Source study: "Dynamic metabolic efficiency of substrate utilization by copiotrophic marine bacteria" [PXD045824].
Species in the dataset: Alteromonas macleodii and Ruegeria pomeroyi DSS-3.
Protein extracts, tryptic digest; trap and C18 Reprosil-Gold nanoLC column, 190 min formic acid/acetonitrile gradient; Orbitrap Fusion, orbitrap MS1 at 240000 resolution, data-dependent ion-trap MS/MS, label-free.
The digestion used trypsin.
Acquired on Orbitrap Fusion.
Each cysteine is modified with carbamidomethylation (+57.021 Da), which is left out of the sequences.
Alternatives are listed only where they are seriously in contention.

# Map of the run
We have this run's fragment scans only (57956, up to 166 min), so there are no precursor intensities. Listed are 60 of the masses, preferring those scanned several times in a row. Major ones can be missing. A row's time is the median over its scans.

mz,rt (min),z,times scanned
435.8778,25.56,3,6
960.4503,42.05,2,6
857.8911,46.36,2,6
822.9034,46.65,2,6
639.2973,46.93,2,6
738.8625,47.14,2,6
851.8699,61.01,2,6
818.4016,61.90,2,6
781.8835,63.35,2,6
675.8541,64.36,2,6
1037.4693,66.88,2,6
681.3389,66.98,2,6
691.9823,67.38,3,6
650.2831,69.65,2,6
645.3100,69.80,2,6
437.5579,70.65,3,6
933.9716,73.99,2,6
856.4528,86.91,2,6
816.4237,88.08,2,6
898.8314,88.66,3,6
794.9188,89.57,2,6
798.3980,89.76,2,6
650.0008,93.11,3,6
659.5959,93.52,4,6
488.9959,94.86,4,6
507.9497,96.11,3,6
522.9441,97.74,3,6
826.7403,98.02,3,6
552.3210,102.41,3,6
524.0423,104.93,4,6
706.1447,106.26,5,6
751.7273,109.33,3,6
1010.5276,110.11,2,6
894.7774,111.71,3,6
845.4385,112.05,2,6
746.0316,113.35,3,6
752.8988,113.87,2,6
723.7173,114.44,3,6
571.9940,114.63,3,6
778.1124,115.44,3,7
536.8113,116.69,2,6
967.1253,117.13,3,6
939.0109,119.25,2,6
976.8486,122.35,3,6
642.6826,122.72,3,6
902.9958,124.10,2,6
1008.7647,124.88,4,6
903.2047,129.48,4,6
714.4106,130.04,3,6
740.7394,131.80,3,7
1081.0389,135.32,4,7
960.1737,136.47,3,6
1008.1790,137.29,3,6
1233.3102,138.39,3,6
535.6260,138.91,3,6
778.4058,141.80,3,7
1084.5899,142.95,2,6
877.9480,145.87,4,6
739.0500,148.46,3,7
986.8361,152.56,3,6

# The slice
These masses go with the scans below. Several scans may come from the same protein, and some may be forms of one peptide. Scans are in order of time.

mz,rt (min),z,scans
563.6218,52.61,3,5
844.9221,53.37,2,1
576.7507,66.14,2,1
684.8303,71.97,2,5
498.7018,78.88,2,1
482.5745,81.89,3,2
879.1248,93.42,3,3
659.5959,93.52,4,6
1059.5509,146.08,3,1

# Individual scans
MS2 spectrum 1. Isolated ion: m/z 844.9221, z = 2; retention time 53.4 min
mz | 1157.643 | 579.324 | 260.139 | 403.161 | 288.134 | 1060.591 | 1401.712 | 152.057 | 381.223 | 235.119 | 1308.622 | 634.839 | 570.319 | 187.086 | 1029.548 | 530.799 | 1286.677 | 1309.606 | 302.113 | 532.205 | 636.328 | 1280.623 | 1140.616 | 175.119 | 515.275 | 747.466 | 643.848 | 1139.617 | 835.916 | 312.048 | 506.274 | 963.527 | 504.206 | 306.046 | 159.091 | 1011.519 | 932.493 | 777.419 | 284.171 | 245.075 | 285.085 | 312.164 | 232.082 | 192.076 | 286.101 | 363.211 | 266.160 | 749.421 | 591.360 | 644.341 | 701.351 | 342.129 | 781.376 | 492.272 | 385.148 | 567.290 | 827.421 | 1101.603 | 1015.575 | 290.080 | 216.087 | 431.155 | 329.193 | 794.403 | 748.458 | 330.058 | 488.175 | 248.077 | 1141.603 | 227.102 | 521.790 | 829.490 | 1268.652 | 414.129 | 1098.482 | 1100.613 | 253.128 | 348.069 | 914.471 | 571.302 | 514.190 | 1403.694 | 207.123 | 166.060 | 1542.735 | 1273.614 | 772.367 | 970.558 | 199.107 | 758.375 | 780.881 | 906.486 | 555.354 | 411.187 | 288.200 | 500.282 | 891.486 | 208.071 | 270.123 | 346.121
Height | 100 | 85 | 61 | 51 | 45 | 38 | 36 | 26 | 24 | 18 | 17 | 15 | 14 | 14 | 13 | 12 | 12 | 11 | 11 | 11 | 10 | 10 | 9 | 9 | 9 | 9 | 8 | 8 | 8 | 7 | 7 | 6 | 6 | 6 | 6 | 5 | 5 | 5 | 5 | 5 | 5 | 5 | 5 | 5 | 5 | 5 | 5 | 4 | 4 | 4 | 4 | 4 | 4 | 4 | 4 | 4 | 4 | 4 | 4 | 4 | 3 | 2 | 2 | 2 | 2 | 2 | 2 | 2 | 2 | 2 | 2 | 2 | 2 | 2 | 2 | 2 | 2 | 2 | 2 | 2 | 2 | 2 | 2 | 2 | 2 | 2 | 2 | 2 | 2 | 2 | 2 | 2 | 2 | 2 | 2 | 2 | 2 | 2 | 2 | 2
What each peak is: 284.171 -> y2+; 381.223 -> y3+; 591.360 -> y5+; 747.466 -> y6+; 963.527 -> y8+; 1060.591 -> y9+; 530.799 -> y9++; 1157.643 -> y10+; 579.324 -> y10++; 1286.677 -> y11+; 643.848 -> y11++; 1401.712 -> y12+; 701.351 -> y12++; 794.403 -> y13++; 288.134 -> b2+; 403.161 -> b3+; 532.205 -> b4+; 1098.482 -> b9+; 1308.622 -> b11+; 1542.735 -> b13+; 266.160 -> y2-H2O+; 363.211 -> y3-H2O+; 521.790 -> y9-H2O++; 1140.616 -> y10-NH3+; 570.319 -> y10-H2O++; 634.839 -> y11-H2O++; 270.123 -> b2-H2O+; 385.148 -> b3-H2O+; 514.190 -> b4-H2O+; 260.139 -> a2+; 504.206 -> a4+; 1280.623 -> a11+; 835.916 -> p-H2O++; 199.107 -> internal-EP-CO; 207.123 -> internal-PH-CO; 227.102 -> internal-EP; 235.119 -> internal-PH; 245.075 -> internal-DE; 302.113 -> internal-WD; 342.129 -> internal-DEP; 411.187 -> internal-EPPS; 431.155 -> internal-WDE; 567.290 -> internal-PPSER; 159.091 -> Imm-W
Best match: TWDEPPSERPLPHK
Confidence: 99%
Alternatives: none found
From: NADH dehydrogenase subunit, putative (SPO1006, Q5LUP7)

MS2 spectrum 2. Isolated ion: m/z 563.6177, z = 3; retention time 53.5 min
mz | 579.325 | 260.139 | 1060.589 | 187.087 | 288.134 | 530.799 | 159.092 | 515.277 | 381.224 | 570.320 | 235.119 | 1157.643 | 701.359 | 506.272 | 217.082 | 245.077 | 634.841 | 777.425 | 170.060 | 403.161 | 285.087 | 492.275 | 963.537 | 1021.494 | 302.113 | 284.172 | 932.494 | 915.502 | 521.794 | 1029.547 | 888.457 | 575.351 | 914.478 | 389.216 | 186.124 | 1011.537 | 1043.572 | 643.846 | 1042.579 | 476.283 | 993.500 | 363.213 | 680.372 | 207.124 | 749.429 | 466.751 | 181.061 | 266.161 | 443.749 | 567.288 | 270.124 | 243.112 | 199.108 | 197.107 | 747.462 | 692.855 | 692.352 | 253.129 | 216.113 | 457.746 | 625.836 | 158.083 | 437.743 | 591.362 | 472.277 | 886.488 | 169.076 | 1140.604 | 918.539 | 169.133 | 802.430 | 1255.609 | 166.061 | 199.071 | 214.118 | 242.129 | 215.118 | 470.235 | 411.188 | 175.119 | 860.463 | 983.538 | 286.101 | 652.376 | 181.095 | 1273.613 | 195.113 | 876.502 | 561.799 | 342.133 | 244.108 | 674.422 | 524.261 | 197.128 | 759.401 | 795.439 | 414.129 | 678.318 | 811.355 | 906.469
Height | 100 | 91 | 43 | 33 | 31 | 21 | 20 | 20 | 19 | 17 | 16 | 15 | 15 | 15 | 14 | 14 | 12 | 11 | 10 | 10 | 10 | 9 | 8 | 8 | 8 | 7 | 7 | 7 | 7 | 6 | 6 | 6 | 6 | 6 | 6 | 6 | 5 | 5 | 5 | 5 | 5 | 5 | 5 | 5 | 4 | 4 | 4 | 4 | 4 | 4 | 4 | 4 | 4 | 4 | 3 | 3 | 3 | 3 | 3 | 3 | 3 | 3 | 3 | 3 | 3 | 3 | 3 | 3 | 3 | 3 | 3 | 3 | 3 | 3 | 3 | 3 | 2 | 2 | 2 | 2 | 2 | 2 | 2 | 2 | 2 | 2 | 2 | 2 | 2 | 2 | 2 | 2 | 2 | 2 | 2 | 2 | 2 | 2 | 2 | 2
The same neutral mass as scan 1, in a different charge state and at about the same time. Recurring here: that scan's y6+, y8+, y9+, y9++, y10+, y10++, y11++ and y12++.
What each peak is: 284.172 -> y2+; 381.224 -> y3+; 591.362 -> y5+; 747.462 -> y6+; 876.502 -> y7+; 963.537 -> y8+; 1060.589 -> y9+; 530.799 -> y9++; 1157.643 -> y10+; 579.325 -> y10++; 643.846 -> y11++; 701.359 -> y12++; 288.134 -> b2+; 403.161 -> b3+; 266.161 -> y2-H2O+; 363.213 -> y3-H2O+; 1042.579 -> y9-H2O+; 1043.572 -> y9-NH3+; 521.794 -> y9-H2O++; 570.320 -> y10-H2O++; 634.841 -> y11-H2O++; 692.352 -> y12-H2O++; 270.124 -> b2-H2O+; 260.139 -> a2+; 195.113 -> internal-PP; 199.071 -> internal-SE-H2O; 207.124 -> internal-PH-CO; 217.082 -> internal-SE; 235.119 -> internal-PH; 245.077 -> internal-DE; 302.113 -> internal-WD; 411.188 -> internal-EPPS; 470.235 -> internal-PSER; 567.288 -> internal-PPSER; 680.372 -> internal-PSERPL; 159.092 -> Imm-W; 692.855 -> y12-H2O++ iso1
Best match: TWDEPPSERPLPHK
Confidence: 99%
Alternatives: none found
From: NADH dehydrogenase subunit, putative (SPO1006, Q5LUP7)

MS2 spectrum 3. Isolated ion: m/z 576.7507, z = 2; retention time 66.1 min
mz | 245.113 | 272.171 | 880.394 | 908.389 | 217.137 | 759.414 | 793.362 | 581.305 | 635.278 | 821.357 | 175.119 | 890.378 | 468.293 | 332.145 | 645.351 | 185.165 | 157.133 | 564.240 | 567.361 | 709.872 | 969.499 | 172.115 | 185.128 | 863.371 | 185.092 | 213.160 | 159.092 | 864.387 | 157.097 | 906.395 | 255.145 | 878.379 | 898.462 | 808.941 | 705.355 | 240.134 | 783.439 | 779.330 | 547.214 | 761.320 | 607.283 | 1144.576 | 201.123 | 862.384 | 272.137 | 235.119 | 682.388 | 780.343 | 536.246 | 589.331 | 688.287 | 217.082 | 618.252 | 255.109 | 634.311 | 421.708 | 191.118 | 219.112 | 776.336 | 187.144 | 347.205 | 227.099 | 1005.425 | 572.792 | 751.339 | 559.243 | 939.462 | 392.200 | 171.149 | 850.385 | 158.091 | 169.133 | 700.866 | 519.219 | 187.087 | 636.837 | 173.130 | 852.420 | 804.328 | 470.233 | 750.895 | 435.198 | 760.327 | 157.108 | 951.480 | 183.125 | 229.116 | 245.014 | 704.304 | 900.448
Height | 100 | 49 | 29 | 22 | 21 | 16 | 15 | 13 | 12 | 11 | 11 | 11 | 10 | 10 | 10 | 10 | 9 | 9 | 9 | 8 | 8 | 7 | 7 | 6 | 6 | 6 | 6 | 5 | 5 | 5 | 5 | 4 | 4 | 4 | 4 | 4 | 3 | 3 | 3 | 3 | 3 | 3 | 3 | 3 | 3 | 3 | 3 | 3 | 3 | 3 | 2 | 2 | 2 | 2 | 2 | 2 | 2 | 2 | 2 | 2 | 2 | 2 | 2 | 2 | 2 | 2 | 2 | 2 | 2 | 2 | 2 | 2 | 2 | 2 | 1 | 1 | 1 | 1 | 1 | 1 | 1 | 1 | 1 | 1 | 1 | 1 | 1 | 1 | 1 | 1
What each peak is: 245.113 -> y2+; 332.145 -> y3+; 272.137 -> b2+; 435.198 -> b3+; 564.240 -> b4+; 635.278 -> b5+; 821.357 -> b6+; 908.389 -> b7+; 227.099 -> y2-H2O+; 255.109 -> b2-NH3+; 547.214 -> b4-NH3+; 618.252 -> b5-NH3+; 804.328 -> b6-NH3+; 890.378 -> b7-H2O+; 536.246 -> a4+; 607.283 -> a5+; 793.362 -> a6+; 880.394 -> a7+; 159.092 -> Imm-W
Best match: RDYEAWSPE
Confidence: 99%
Alternatives: none found
From: NADH dehydrogenase subunit, putative (SPO1006, Q5LUP7)
Probable co-eluting peptide: ALADTDVPVPR [z=2] - 175.119 -> y1+; 185.128 -> b2+; 272.171 -> y2+; 468.293 -> y4+; 567.361 -> y5+; 682.388 -> y6+; 783.439 -> y7+; 898.462 -> y8+; 969.499 -> y9+

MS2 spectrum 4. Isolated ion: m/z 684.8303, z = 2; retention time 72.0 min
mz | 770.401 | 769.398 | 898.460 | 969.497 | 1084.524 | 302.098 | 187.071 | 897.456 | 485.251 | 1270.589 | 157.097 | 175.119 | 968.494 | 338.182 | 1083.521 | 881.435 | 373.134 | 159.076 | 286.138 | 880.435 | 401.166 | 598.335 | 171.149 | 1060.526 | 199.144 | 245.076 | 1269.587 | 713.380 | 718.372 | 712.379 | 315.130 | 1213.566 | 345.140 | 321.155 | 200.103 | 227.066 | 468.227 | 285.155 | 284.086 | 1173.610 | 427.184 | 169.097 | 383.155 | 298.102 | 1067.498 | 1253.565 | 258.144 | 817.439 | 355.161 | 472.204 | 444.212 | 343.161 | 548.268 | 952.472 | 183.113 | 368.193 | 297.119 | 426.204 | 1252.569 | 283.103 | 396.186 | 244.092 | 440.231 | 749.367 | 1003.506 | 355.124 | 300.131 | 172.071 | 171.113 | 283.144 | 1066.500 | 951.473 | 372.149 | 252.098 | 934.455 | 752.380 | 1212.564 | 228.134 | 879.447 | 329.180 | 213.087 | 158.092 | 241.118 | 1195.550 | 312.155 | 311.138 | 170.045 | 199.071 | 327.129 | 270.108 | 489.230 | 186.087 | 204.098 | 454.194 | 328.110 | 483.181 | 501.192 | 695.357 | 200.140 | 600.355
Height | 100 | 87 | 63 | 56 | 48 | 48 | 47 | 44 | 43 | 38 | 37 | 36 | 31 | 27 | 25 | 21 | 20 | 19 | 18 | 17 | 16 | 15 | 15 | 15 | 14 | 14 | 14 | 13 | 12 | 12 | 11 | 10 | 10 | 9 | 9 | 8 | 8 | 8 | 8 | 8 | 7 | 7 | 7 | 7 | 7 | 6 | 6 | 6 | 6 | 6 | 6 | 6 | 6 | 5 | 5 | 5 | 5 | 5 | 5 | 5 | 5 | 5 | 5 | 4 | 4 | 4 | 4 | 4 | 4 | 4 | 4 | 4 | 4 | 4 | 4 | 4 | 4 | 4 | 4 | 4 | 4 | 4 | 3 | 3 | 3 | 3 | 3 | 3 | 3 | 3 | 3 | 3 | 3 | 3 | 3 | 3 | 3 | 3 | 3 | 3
What each peak is: 175.119 -> y1+; 338.182 -> y2+; 485.251 -> y3+; 598.335 -> y4+; 712.379 -> y5+; 769.398 -> y6+; 897.456 -> y7+; 968.494 -> y8+; 1083.521 -> y9+; 1212.564 -> y10+; 1269.587 -> y11+; 157.097 -> b2+; 286.138 -> b3+; 401.166 -> b4+; 472.204 -> b5+; 158.092 -> y1-NH3+; 321.155 -> y2-NH3+; 468.227 -> y3-NH3+; 695.357 -> y5-NH3+; 880.435 -> y7-NH3+; 951.473 -> y8-NH3+; 1066.500 -> y9-NH3+; 1252.569 -> y11-NH3+; 383.155 -> b4-H2O+; 454.194 -> b5-H2O+; 258.144 -> a3+; 444.212 -> a5+; 284.086 -> internal-GED-H2O; 285.155 -> internal-GNI; 300.131 -> internal-QGN; 302.098 -> internal-GED; 315.130 -> internal-DAQ; 372.149 -> internal-DAQG; 373.134 -> internal-GEDA; 1253.565 -> y11-NH3+ iso1
Best match: VGEDAQGNIFYR
Confidence: 99%
Alternatives: none found
From: NADH dehydrogenase subunit, putative (SPO1006, Q5LUP7)

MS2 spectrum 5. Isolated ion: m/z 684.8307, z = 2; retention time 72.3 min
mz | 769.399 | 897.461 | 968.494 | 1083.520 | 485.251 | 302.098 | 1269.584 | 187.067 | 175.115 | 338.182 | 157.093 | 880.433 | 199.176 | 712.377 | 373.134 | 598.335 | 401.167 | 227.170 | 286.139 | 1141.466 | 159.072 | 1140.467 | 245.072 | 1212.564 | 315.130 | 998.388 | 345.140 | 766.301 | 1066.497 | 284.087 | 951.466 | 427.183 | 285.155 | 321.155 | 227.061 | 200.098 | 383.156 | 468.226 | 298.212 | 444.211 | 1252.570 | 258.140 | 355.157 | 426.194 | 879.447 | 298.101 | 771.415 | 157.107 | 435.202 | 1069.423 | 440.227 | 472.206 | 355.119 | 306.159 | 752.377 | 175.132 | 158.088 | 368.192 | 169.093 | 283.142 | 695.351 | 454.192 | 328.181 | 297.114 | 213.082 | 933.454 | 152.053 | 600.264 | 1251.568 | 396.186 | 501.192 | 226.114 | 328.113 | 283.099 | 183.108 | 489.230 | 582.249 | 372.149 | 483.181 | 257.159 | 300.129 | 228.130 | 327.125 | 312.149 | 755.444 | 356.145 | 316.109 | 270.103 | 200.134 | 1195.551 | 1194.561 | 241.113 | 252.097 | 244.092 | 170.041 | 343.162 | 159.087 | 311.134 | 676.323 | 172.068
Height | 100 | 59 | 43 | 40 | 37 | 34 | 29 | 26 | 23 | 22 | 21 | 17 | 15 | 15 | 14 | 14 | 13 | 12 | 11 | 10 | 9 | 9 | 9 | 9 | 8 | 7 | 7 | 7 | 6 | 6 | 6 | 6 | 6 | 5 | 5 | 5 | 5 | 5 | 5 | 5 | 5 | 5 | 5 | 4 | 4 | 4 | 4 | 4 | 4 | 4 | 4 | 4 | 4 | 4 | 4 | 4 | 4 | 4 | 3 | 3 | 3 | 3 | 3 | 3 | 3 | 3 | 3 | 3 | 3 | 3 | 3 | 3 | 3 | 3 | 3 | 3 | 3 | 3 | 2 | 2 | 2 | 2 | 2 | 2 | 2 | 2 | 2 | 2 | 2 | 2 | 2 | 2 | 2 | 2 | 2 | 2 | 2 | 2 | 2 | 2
Same precursor as scan 4 and at about the same time. Shared peaks include scan 4's y4+, y5+, y6+, y7+, y8+, y9+, y10+ and y11+.
What each peak is: 338.182 -> y2+; 485.251 -> y3+; 598.335 -> y4+; 712.377 -> y5+; 769.399 -> y6+; 897.461 -> y7+; 968.494 -> y8+; 1083.520 -> y9+; 1212.564 -> y10+; 1269.584 -> y11+; 286.139 -> b3+; 401.167 -> b4+; 472.206 -> b5+; 600.264 -> b6+; 157.107 -> y1-H2O+; 321.155 -> y2-NH3+; 468.226 -> y3-NH3+; 695.351 -> y5-NH3+; 752.377 -> y6-NH3+; 880.433 -> y7-NH3+; 951.466 -> y8-NH3+; 1066.497 -> y9-NH3+; 1251.568 -> y11-H2O+; 1252.570 -> y11-NH3+; 383.156 -> b4-H2O+; 454.192 -> b5-H2O+; 582.249 -> b6-H2O+; 444.211 -> a5+; 676.323 -> p-NH3++; 284.087 -> internal-GED-H2O; 285.155 -> internal-GNI; 300.129 -> internal-QGN; 302.098 -> internal-GED; 315.130 -> internal-DAQ; 372.149 -> internal-DAQG; 373.134 -> internal-GEDA
Best match: VGEDAQGNIFYR
Confidence: 99%
Alternatives: none found
From: NADH dehydrogenase subunit, putative (SPO1006, Q5LUP7)
Probable co-eluting peptide: LLAATMSEDEMR [z=2] - 298.212 -> b3+; 306.159 -> y2+; 435.202 -> y3+; 766.301 -> y6+; 998.388 -> y8+; 1069.423 -> y9+; 1140.467 -> y10+

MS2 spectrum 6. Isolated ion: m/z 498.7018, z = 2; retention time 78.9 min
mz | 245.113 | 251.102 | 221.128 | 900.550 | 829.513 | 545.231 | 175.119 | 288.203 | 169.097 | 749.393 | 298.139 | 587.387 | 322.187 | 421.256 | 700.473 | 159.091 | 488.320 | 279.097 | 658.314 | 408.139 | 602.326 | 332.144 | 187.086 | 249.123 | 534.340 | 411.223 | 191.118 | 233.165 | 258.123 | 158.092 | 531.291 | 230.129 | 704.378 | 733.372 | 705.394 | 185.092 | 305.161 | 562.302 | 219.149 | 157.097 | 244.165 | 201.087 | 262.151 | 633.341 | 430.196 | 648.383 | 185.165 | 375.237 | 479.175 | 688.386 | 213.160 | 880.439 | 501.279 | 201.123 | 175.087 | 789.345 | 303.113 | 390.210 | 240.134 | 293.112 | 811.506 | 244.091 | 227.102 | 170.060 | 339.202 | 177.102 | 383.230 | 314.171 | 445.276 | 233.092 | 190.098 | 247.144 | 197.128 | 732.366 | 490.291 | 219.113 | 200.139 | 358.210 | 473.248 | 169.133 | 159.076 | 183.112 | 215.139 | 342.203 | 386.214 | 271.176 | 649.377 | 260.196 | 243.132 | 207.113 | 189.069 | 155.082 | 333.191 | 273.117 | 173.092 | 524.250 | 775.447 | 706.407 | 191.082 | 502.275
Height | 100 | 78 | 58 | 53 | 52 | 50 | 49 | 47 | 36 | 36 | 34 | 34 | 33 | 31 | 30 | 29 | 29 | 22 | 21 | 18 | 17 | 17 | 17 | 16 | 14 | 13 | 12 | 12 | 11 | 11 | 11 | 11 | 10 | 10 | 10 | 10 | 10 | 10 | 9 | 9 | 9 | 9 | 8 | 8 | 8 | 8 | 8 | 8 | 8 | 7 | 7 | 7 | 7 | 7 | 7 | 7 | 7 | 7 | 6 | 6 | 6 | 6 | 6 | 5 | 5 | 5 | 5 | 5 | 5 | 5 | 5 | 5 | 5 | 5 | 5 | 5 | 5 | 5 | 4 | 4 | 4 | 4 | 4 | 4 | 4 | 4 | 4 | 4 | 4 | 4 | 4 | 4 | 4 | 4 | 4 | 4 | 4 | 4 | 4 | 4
Compared with scan 3, the neutral mass is about 156.10 Da lighter. Recurring here: that scan's y2+ and y3+. Moved by the same mass: that scan's b3+ to 279.097 (b2+ here), b4+ to 408.139 (b3+ here), b5+ to 479.175 (b4+ here).
What each peak is: 245.113 -> y2+; 332.144 -> y3+; 279.097 -> b2+; 408.139 -> b3+; 479.175 -> b4+; 227.102 -> y2-H2O+; 251.102 -> a2+; 159.091 -> Imm-W
Best match: DYEAWSPE
Confidence: 99%
Alternatives: none found
From: NADH dehydrogenase subunit, putative (SPO1006, Q5LUP7)

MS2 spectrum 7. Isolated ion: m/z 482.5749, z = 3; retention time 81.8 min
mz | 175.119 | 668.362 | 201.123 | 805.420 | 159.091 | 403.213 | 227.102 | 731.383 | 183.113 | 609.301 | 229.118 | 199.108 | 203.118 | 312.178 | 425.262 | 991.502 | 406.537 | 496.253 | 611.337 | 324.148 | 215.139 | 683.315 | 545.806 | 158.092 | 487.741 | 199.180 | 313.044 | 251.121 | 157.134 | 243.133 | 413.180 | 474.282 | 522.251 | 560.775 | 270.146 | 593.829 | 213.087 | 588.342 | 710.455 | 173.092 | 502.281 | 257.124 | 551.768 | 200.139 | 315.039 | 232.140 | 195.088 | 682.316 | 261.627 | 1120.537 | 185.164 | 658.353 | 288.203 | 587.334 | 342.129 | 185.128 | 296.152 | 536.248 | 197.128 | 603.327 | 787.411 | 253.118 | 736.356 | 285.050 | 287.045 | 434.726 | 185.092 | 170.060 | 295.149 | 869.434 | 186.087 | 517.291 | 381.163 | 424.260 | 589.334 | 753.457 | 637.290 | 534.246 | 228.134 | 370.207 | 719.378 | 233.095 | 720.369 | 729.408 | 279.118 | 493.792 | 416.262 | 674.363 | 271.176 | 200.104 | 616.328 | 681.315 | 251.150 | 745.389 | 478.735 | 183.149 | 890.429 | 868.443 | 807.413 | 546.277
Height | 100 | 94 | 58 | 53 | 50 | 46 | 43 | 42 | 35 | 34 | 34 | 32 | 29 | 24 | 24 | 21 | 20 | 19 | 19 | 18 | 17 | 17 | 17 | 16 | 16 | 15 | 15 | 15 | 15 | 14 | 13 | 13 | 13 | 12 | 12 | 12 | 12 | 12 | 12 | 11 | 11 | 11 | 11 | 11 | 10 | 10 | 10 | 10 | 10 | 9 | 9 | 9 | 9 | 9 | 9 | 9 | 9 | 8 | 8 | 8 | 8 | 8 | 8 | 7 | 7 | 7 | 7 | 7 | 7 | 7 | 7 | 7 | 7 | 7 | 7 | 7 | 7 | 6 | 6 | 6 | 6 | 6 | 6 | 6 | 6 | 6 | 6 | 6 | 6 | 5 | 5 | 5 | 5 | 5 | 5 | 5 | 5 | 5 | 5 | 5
What each peak is: 175.119 -> y1+; 312.178 -> y2+; 425.262 -> y3+; 611.337 -> y4+; 668.362 -> y5+; 805.420 -> y6+; 403.213 -> y6++; 991.502 -> y7+; 496.253 -> y7++; 1120.537 -> y8+; 560.775 -> y8++; 609.301 -> y9++; 406.537 -> y9+++; 229.118 -> b2+; 158.092 -> y1-NH3+; 295.149 -> y2-NH3+; 487.741 -> y7-NH3++; 551.768 -> y8-H2O++; 201.123 -> a2+; 185.092 -> internal-DP-CO; 195.088 -> internal-HG; 199.108 -> internal-PE-CO; 213.087 -> internal-DP; 227.102 -> internal-PE; 251.150 -> internal-LH; 296.152 -> internal-WH-CO; 324.148 -> internal-WH; 342.129 -> internal-DPE; 413.180 -> internal-PEW; 159.091 -> Imm-W
Best match: IDPEWHGWLHR
Confidence: 99%
Alternatives: none found
From: NADH dehydrogenase subunit, putative (SPO1006, Q5LUP7)

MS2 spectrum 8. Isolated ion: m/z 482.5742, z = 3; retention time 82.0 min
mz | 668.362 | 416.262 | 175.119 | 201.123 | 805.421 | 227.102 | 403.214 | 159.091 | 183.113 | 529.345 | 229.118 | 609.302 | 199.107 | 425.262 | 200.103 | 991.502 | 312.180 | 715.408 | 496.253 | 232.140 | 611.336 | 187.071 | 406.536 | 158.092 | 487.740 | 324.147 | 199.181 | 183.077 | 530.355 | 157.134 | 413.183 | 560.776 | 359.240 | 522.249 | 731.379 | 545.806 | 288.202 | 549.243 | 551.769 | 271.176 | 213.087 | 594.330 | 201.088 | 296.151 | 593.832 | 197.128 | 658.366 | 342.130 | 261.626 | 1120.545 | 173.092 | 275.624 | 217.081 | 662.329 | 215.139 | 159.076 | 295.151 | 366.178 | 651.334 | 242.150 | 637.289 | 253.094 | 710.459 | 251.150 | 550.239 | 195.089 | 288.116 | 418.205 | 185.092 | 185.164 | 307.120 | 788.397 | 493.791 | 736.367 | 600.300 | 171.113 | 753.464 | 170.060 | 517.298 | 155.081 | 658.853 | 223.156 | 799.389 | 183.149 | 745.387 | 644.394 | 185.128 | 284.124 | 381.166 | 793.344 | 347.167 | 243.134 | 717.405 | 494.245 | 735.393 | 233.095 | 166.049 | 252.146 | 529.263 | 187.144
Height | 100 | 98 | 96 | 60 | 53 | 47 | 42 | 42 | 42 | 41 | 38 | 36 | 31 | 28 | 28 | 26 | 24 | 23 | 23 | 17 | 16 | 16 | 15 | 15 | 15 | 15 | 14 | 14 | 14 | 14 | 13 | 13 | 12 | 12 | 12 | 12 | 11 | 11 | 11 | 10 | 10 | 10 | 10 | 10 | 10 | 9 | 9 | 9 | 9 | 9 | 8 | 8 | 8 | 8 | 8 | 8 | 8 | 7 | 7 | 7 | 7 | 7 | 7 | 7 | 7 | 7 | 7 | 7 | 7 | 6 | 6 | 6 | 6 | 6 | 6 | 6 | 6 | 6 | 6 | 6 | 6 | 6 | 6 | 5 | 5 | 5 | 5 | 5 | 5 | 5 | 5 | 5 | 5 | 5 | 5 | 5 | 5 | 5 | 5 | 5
Same precursor as scan 7 and at about the same time. Shared peaks include scan 7's y6+, y6++, y7+, y7++, y8+, y8++, y9++ and y9+++.
What each peak is: 175.119 -> y1+; 312.180 -> y2+; 425.262 -> y3+; 611.336 -> y4+; 668.362 -> y5+; 805.421 -> y6+; 403.214 -> y6++; 991.502 -> y7+; 496.253 -> y7++; 1120.545 -> y8+; 560.776 -> y8++; 609.302 -> y9++; 406.536 -> y9+++; 229.118 -> b2+; 158.092 -> y1-NH3+; 295.151 -> y2-NH3+; 651.334 -> y5-NH3+; 788.397 -> y6-NH3+; 487.740 -> y7-NH3++; 551.769 -> y8-H2O++; 600.300 -> y9-H2O++; 201.123 -> a2+; 185.092 -> internal-DP-CO; 195.089 -> internal-HG; 199.107 -> internal-PE-CO; 213.087 -> internal-DP; 223.156 -> internal-LH-CO; 227.102 -> internal-PE; 251.150 -> internal-LH; 296.151 -> internal-WH-CO; 324.147 -> internal-WH; 342.130 -> internal-DPE; 381.166 -> internal-WHG; 413.183 -> internal-PEW; 550.239 -> internal-PEWH; 793.344 -> internal-PEWHGW; 159.091 -> Imm-W
Best match: IDPEWHGWLHR
Confidence: 99%
Alternatives: none found
From: NADH dehydrogenase subunit, putative (SPO1006, Q5LUP7)
Probable co-eluting peptide: AQLSEAEGELGAIR [z=3] - 200.103 -> b2+; 288.202 -> y2+; 359.240 -> y3+; 416.262 -> y4+; 529.263 -> b5+; 529.345 -> y5+; 715.408 -> y7+

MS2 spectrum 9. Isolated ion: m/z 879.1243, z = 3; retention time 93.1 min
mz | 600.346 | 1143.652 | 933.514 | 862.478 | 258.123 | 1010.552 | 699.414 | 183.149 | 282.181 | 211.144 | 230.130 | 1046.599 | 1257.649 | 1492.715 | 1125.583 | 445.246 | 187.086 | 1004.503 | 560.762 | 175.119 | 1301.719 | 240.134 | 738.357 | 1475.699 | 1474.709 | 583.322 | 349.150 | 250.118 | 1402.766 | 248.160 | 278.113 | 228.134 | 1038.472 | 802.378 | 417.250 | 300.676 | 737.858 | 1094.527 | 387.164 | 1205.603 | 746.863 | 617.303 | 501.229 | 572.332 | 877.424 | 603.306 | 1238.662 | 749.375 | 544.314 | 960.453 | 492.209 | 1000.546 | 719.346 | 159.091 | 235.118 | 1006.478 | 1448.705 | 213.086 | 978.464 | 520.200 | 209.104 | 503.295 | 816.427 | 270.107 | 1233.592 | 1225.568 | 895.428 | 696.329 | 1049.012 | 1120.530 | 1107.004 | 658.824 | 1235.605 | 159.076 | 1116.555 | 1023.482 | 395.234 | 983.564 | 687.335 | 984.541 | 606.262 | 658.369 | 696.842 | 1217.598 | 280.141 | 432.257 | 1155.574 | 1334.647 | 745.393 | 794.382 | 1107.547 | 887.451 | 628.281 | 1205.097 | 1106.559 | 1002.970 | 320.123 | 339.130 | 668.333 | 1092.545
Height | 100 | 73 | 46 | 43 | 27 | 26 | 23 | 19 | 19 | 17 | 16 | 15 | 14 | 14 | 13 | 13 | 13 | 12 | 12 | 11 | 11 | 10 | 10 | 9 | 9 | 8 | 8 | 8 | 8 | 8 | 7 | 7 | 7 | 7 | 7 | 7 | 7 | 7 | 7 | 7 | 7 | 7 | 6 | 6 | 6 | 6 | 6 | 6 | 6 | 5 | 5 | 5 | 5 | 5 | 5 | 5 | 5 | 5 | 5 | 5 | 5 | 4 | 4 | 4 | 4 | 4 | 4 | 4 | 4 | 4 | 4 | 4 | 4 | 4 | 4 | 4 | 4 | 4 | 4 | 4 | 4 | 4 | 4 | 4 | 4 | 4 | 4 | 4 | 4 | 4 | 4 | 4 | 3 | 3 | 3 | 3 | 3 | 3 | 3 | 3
What each peak is: 175.119 -> y1+; 432.257 -> y4+; 503.295 -> y5+; 600.346 -> y6+; 300.676 -> y6++; 699.414 -> y7+; 862.478 -> y8+; 933.514 -> y9+; 1046.599 -> y10+; 1143.652 -> y11+; 572.332 -> y11++; 1301.719 -> y13+; 1402.766 -> y14+; 258.123 -> b2+; 387.164 -> b3+; 749.375 -> b6+; 877.424 -> b7+; 1006.478 -> b8+; 560.762 -> b9++; 1233.592 -> b10+; 617.303 -> b10++; 1334.647 -> b11+; 1492.715 -> b13+; 746.863 -> b13++; 887.451 -> b16++; 583.322 -> y6-NH3+; 658.824 -> b11-H2O++; 687.335 -> b12-H2O++; 1474.709 -> b13-H2O+; 1475.699 -> b13-NH3+; 737.858 -> b13-H2O++; 230.130 -> a2+; 1205.603 -> a10+; 159.076 -> internal-TG; 183.149 -> internal-PL-CO; 211.144 -> internal-PL; 228.134 -> internal-NL; 235.118 -> internal-PH; 282.181 -> internal-PLA; 445.246 -> internal-PLAY; 544.314 -> internal-PLAYV; 606.262 -> internal-PHQEN; 719.346 -> internal-PHQENL; 159.091 -> Imm-W; 738.357 -> b13-H2O++ iso1
Best match: AWEKPHQENLTGTPLAYVPAGSLR
Confidence: 99%
Alternatives: none found
From: NADH dehydrogenase subunit, putative (SPO1006, Q5LUP7)

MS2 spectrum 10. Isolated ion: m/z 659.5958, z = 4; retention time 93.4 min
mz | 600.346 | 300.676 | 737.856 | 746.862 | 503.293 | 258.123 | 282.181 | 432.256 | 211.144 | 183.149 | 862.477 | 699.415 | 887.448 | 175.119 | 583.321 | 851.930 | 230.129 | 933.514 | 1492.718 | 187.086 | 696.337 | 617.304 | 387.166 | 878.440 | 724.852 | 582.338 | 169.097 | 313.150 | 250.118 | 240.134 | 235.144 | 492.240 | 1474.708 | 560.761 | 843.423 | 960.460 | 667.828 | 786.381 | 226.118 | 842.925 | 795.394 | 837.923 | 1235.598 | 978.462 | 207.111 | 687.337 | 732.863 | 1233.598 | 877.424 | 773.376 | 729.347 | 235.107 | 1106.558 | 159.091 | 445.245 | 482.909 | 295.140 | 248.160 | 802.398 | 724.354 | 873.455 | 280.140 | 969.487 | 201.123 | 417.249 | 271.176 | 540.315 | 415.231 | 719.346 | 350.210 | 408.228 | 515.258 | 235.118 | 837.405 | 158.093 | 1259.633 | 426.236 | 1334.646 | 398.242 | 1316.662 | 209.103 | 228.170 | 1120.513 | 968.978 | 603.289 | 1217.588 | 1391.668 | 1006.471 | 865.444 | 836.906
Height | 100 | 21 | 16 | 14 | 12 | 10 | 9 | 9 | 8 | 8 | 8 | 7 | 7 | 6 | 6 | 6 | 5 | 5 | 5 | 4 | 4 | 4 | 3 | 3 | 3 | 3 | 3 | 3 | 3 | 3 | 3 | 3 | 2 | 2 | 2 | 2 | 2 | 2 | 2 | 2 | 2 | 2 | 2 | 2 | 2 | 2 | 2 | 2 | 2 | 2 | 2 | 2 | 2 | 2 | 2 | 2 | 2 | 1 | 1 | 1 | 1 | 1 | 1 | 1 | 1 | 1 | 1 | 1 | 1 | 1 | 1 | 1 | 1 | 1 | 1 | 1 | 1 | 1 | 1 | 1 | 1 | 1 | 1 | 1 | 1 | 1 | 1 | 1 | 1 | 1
Same neutral mass as scan 9, in a different charge state and at about the same time. The peaks in common include that scan's y1+, y4+, y5+, y6+, y6++, y7+, y8+ and y9+.
What each peak is: 175.119 -> y1+; 432.256 -> y4+; 503.293 -> y5+; 600.346 -> y6+; 300.676 -> y6++; 699.415 -> y7+; 350.210 -> y7++; 862.477 -> y8+; 933.514 -> y9+; 258.123 -> b2+; 387.166 -> b3+; 515.258 -> b4+; 877.424 -> b7+; 1006.471 -> b8+; 1120.513 -> b9+; 560.761 -> b9++; 1233.598 -> b10+; 617.304 -> b10++; 1334.646 -> b11+; 667.828 -> b11++; 1391.668 -> b12+; 696.337 -> b12++; 1492.718 -> b13+; 746.862 -> b13++; 795.394 -> b14++; 851.930 -> b15++; 887.448 -> b16++; 968.978 -> b17++; 158.093 -> y1-NH3+; 271.176 -> y2-NH3+; 415.231 -> y4-NH3+; 582.338 -> y6-H2O+; 583.321 -> y6-NH3+; 687.337 -> b12-H2O++; 1474.708 -> b13-H2O+; 737.856 -> b13-H2O++; 786.381 -> b14-H2O++; 842.925 -> b15-H2O++; 843.423 -> b15-NH3++; 878.440 -> b16-H2O++; 960.460 -> b17-NH3++; 230.129 -> a2+; 169.097 -> internal-PA; 183.149 -> internal-PL-CO; 201.123 -> internal-SL; 207.111 -> internal-AY-CO; 211.144 -> internal-PL; 226.118 -> internal-PAG; 235.107 -> internal-AY; 235.118 -> internal-PH; 282.181 -> internal-PLA; 313.150 -> internal-PAGS; 426.236 -> internal-PAGSL; 445.245 -> internal-PLAY; 719.346 -> internal-PHQENL; 159.091 -> Imm-W; 969.487 -> b17++ iso1
Best match: AWEKPHQENLTGTPLAYVPAGSLR
Confidence: 99%
Alternatives: none found
From: NADH dehydrogenase subunit, putative (SPO1006, Q5LUP7)

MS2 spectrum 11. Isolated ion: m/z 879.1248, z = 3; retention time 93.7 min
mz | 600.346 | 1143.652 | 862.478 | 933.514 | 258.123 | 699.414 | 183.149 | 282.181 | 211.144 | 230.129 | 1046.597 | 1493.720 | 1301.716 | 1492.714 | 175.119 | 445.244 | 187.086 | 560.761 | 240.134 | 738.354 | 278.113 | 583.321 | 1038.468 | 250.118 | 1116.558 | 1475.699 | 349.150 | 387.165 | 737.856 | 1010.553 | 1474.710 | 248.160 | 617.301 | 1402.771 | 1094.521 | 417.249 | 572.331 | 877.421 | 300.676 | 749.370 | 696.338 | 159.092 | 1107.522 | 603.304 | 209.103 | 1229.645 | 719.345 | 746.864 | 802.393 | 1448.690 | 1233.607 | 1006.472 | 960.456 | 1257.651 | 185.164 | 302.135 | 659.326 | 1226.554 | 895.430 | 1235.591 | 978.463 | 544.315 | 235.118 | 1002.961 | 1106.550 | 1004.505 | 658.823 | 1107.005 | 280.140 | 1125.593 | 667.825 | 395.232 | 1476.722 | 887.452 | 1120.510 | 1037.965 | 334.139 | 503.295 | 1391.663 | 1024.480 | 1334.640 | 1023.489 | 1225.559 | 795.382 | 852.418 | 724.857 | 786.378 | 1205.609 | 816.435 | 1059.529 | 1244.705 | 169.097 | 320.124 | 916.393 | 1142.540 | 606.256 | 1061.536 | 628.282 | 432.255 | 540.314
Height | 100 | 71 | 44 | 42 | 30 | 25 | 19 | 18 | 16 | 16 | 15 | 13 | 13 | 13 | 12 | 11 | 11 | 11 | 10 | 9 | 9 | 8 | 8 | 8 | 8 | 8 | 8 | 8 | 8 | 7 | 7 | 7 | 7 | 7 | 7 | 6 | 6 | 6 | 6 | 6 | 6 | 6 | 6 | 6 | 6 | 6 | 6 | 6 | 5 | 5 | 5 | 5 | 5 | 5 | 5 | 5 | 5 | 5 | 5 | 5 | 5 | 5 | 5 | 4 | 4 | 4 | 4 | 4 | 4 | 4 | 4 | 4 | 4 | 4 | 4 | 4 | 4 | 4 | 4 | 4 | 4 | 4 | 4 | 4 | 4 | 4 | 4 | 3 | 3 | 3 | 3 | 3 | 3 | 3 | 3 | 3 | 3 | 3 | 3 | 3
Same precursor as scan 9. Recurring here: that scan's y7+, y8+, y9+, y10+, y11+, y11++, y13+ and y14+.
What each peak is: 175.119 -> y1+; 432.255 -> y4+; 503.295 -> y5+; 600.346 -> y6+; 300.676 -> y6++; 699.414 -> y7+; 862.478 -> y8+; 933.514 -> y9+; 1046.597 -> y10+; 1143.652 -> y11+; 572.331 -> y11++; 1244.705 -> y12+; 1301.716 -> y13+; 1402.771 -> y14+; 258.123 -> b2+; 387.165 -> b3+; 749.370 -> b6+; 877.421 -> b7+; 1006.472 -> b8+; 1120.510 -> b9+; 560.761 -> b9++; 1233.607 -> b10+; 617.301 -> b10++; 1334.640 -> b11+; 667.825 -> b11++; 1391.663 -> b12+; 696.338 -> b12++; 1492.714 -> b13+; 746.864 -> b13++; 795.382 -> b14++; 887.452 -> b16++; 583.321 -> y6-NH3+; 658.823 -> b11-H2O++; 1474.710 -> b13-H2O+; 1475.699 -> b13-NH3+; 737.856 -> b13-H2O++; 738.354 -> b13-NH3++; 786.378 -> b14-H2O++; 960.456 -> b17-NH3++; 230.129 -> a2+; 1205.609 -> a10+; 169.097 -> internal-PA; 183.149 -> internal-PL-CO; 211.144 -> internal-PL; 235.118 -> internal-PH; 282.181 -> internal-PLA; 445.244 -> internal-PLAY; 544.315 -> internal-PLAYV; 719.345 -> internal-PHQENL; 159.092 -> Imm-W; 659.326 -> b11-H2O++ iso1; 1493.720 -> b13+ iso1
Best match: AWEKPHQENLTGTPLAYVPAGSLR
Confidence: 99%
Alternatives: none found
From: NADH dehydrogenase subunit, putative (SPO1006, Q5LUP7)

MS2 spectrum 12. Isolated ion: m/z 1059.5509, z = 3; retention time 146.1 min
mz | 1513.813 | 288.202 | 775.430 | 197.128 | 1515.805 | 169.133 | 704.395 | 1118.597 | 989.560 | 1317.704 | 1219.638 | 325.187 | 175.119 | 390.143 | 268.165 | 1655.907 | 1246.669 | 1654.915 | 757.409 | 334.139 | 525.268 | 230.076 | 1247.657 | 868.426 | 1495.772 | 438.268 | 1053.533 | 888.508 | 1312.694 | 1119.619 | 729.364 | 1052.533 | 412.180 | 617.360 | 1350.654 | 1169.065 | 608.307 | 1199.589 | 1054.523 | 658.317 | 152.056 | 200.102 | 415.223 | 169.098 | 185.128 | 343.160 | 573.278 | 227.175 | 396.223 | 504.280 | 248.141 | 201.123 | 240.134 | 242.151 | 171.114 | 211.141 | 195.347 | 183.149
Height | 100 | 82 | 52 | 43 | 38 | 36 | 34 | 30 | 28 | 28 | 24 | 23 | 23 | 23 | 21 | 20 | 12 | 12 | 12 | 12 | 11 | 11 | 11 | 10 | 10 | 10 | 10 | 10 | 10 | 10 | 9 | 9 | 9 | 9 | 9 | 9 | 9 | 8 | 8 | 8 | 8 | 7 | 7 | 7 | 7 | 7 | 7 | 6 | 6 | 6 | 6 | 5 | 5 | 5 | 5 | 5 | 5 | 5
What each peak is: 175.119 -> y1+; 288.202 -> y2+; 504.280 -> y4+; 617.360 -> y5+; 704.395 -> y6+; 775.430 -> y7+; 888.508 -> y8+; 989.560 -> y9+; 1118.597 -> y10+; 1246.669 -> y11+; 1317.704 -> y12+; 1513.813 -> y14+; 757.409 -> y14++; 334.139 -> b3-H2O+; 658.317 -> b6-H2O+; 1053.533 -> p-H2O+++; 169.133 -> internal-PV-CO; 171.114 -> internal-VA; 185.128 -> internal-IA; 197.128 -> internal-PV; 200.102 -> internal-AQ; 201.123 -> internal-SL; 242.151 -> internal-QL; 268.165 -> internal-PVA; 325.187 -> internal-PVQ; 396.223 -> internal-PVAQ; 438.268 -> internal-PVQL; 525.268 -> internal-PVAQE
Best match: STYPVQLTEAGQQFLPVAQETIASLTDIR
Confidence: 90%
Alternatives: none found
From: Transcriptional regulator, LysR family (SPOA0281, Q5LKU8)

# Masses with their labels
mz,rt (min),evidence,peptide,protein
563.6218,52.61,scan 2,TWDEPPSERPLPHK,"NADH dehydrogenase subunit, putative (Q5LUP7)"
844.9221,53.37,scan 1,TWDEPPSERPLPHK,"NADH dehydrogenase subunit, putative (Q5LUP7)"
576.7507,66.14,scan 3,RDYEAWSPE,"NADH dehydrogenase subunit, putative (Q5LUP7)"
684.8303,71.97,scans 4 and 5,VGEDAQGNIFYR,"NADH dehydrogenase subunit, putative (Q5LUP7)"
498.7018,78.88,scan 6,DYEAWSPE,"NADH dehydrogenase subunit, putative (Q5LUP7)"
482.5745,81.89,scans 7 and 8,IDPEWHGWLHR,"NADH dehydrogenase subunit, putative (Q5LUP7)"
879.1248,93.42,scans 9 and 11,AWEKPHQENLTGTPLAYVPAGSLR,"NADH dehydrogenase subunit, putative (Q5LUP7)"
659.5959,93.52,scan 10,AWEKPHQENLTGTPLAYVPAGSLR,"NADH dehydrogenase subunit, putative (Q5LUP7)"
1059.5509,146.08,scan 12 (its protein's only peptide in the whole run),STYPVQLTEAGQQFLPVAQETIASLTDIR,"Transcriptional regulator, LysR family (Q5LKU8) (rests on one peptide)"

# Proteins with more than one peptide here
- Scans 1, 2, 3, 4, 5, 6, 7, 8, 9, 10 and 11: 6 peptides of NADH dehydrogenase subunit, putative (SPO1006, Q5LUP7). These scans cover residues 32-43, 63-111 and 119-127 of its 127 residues.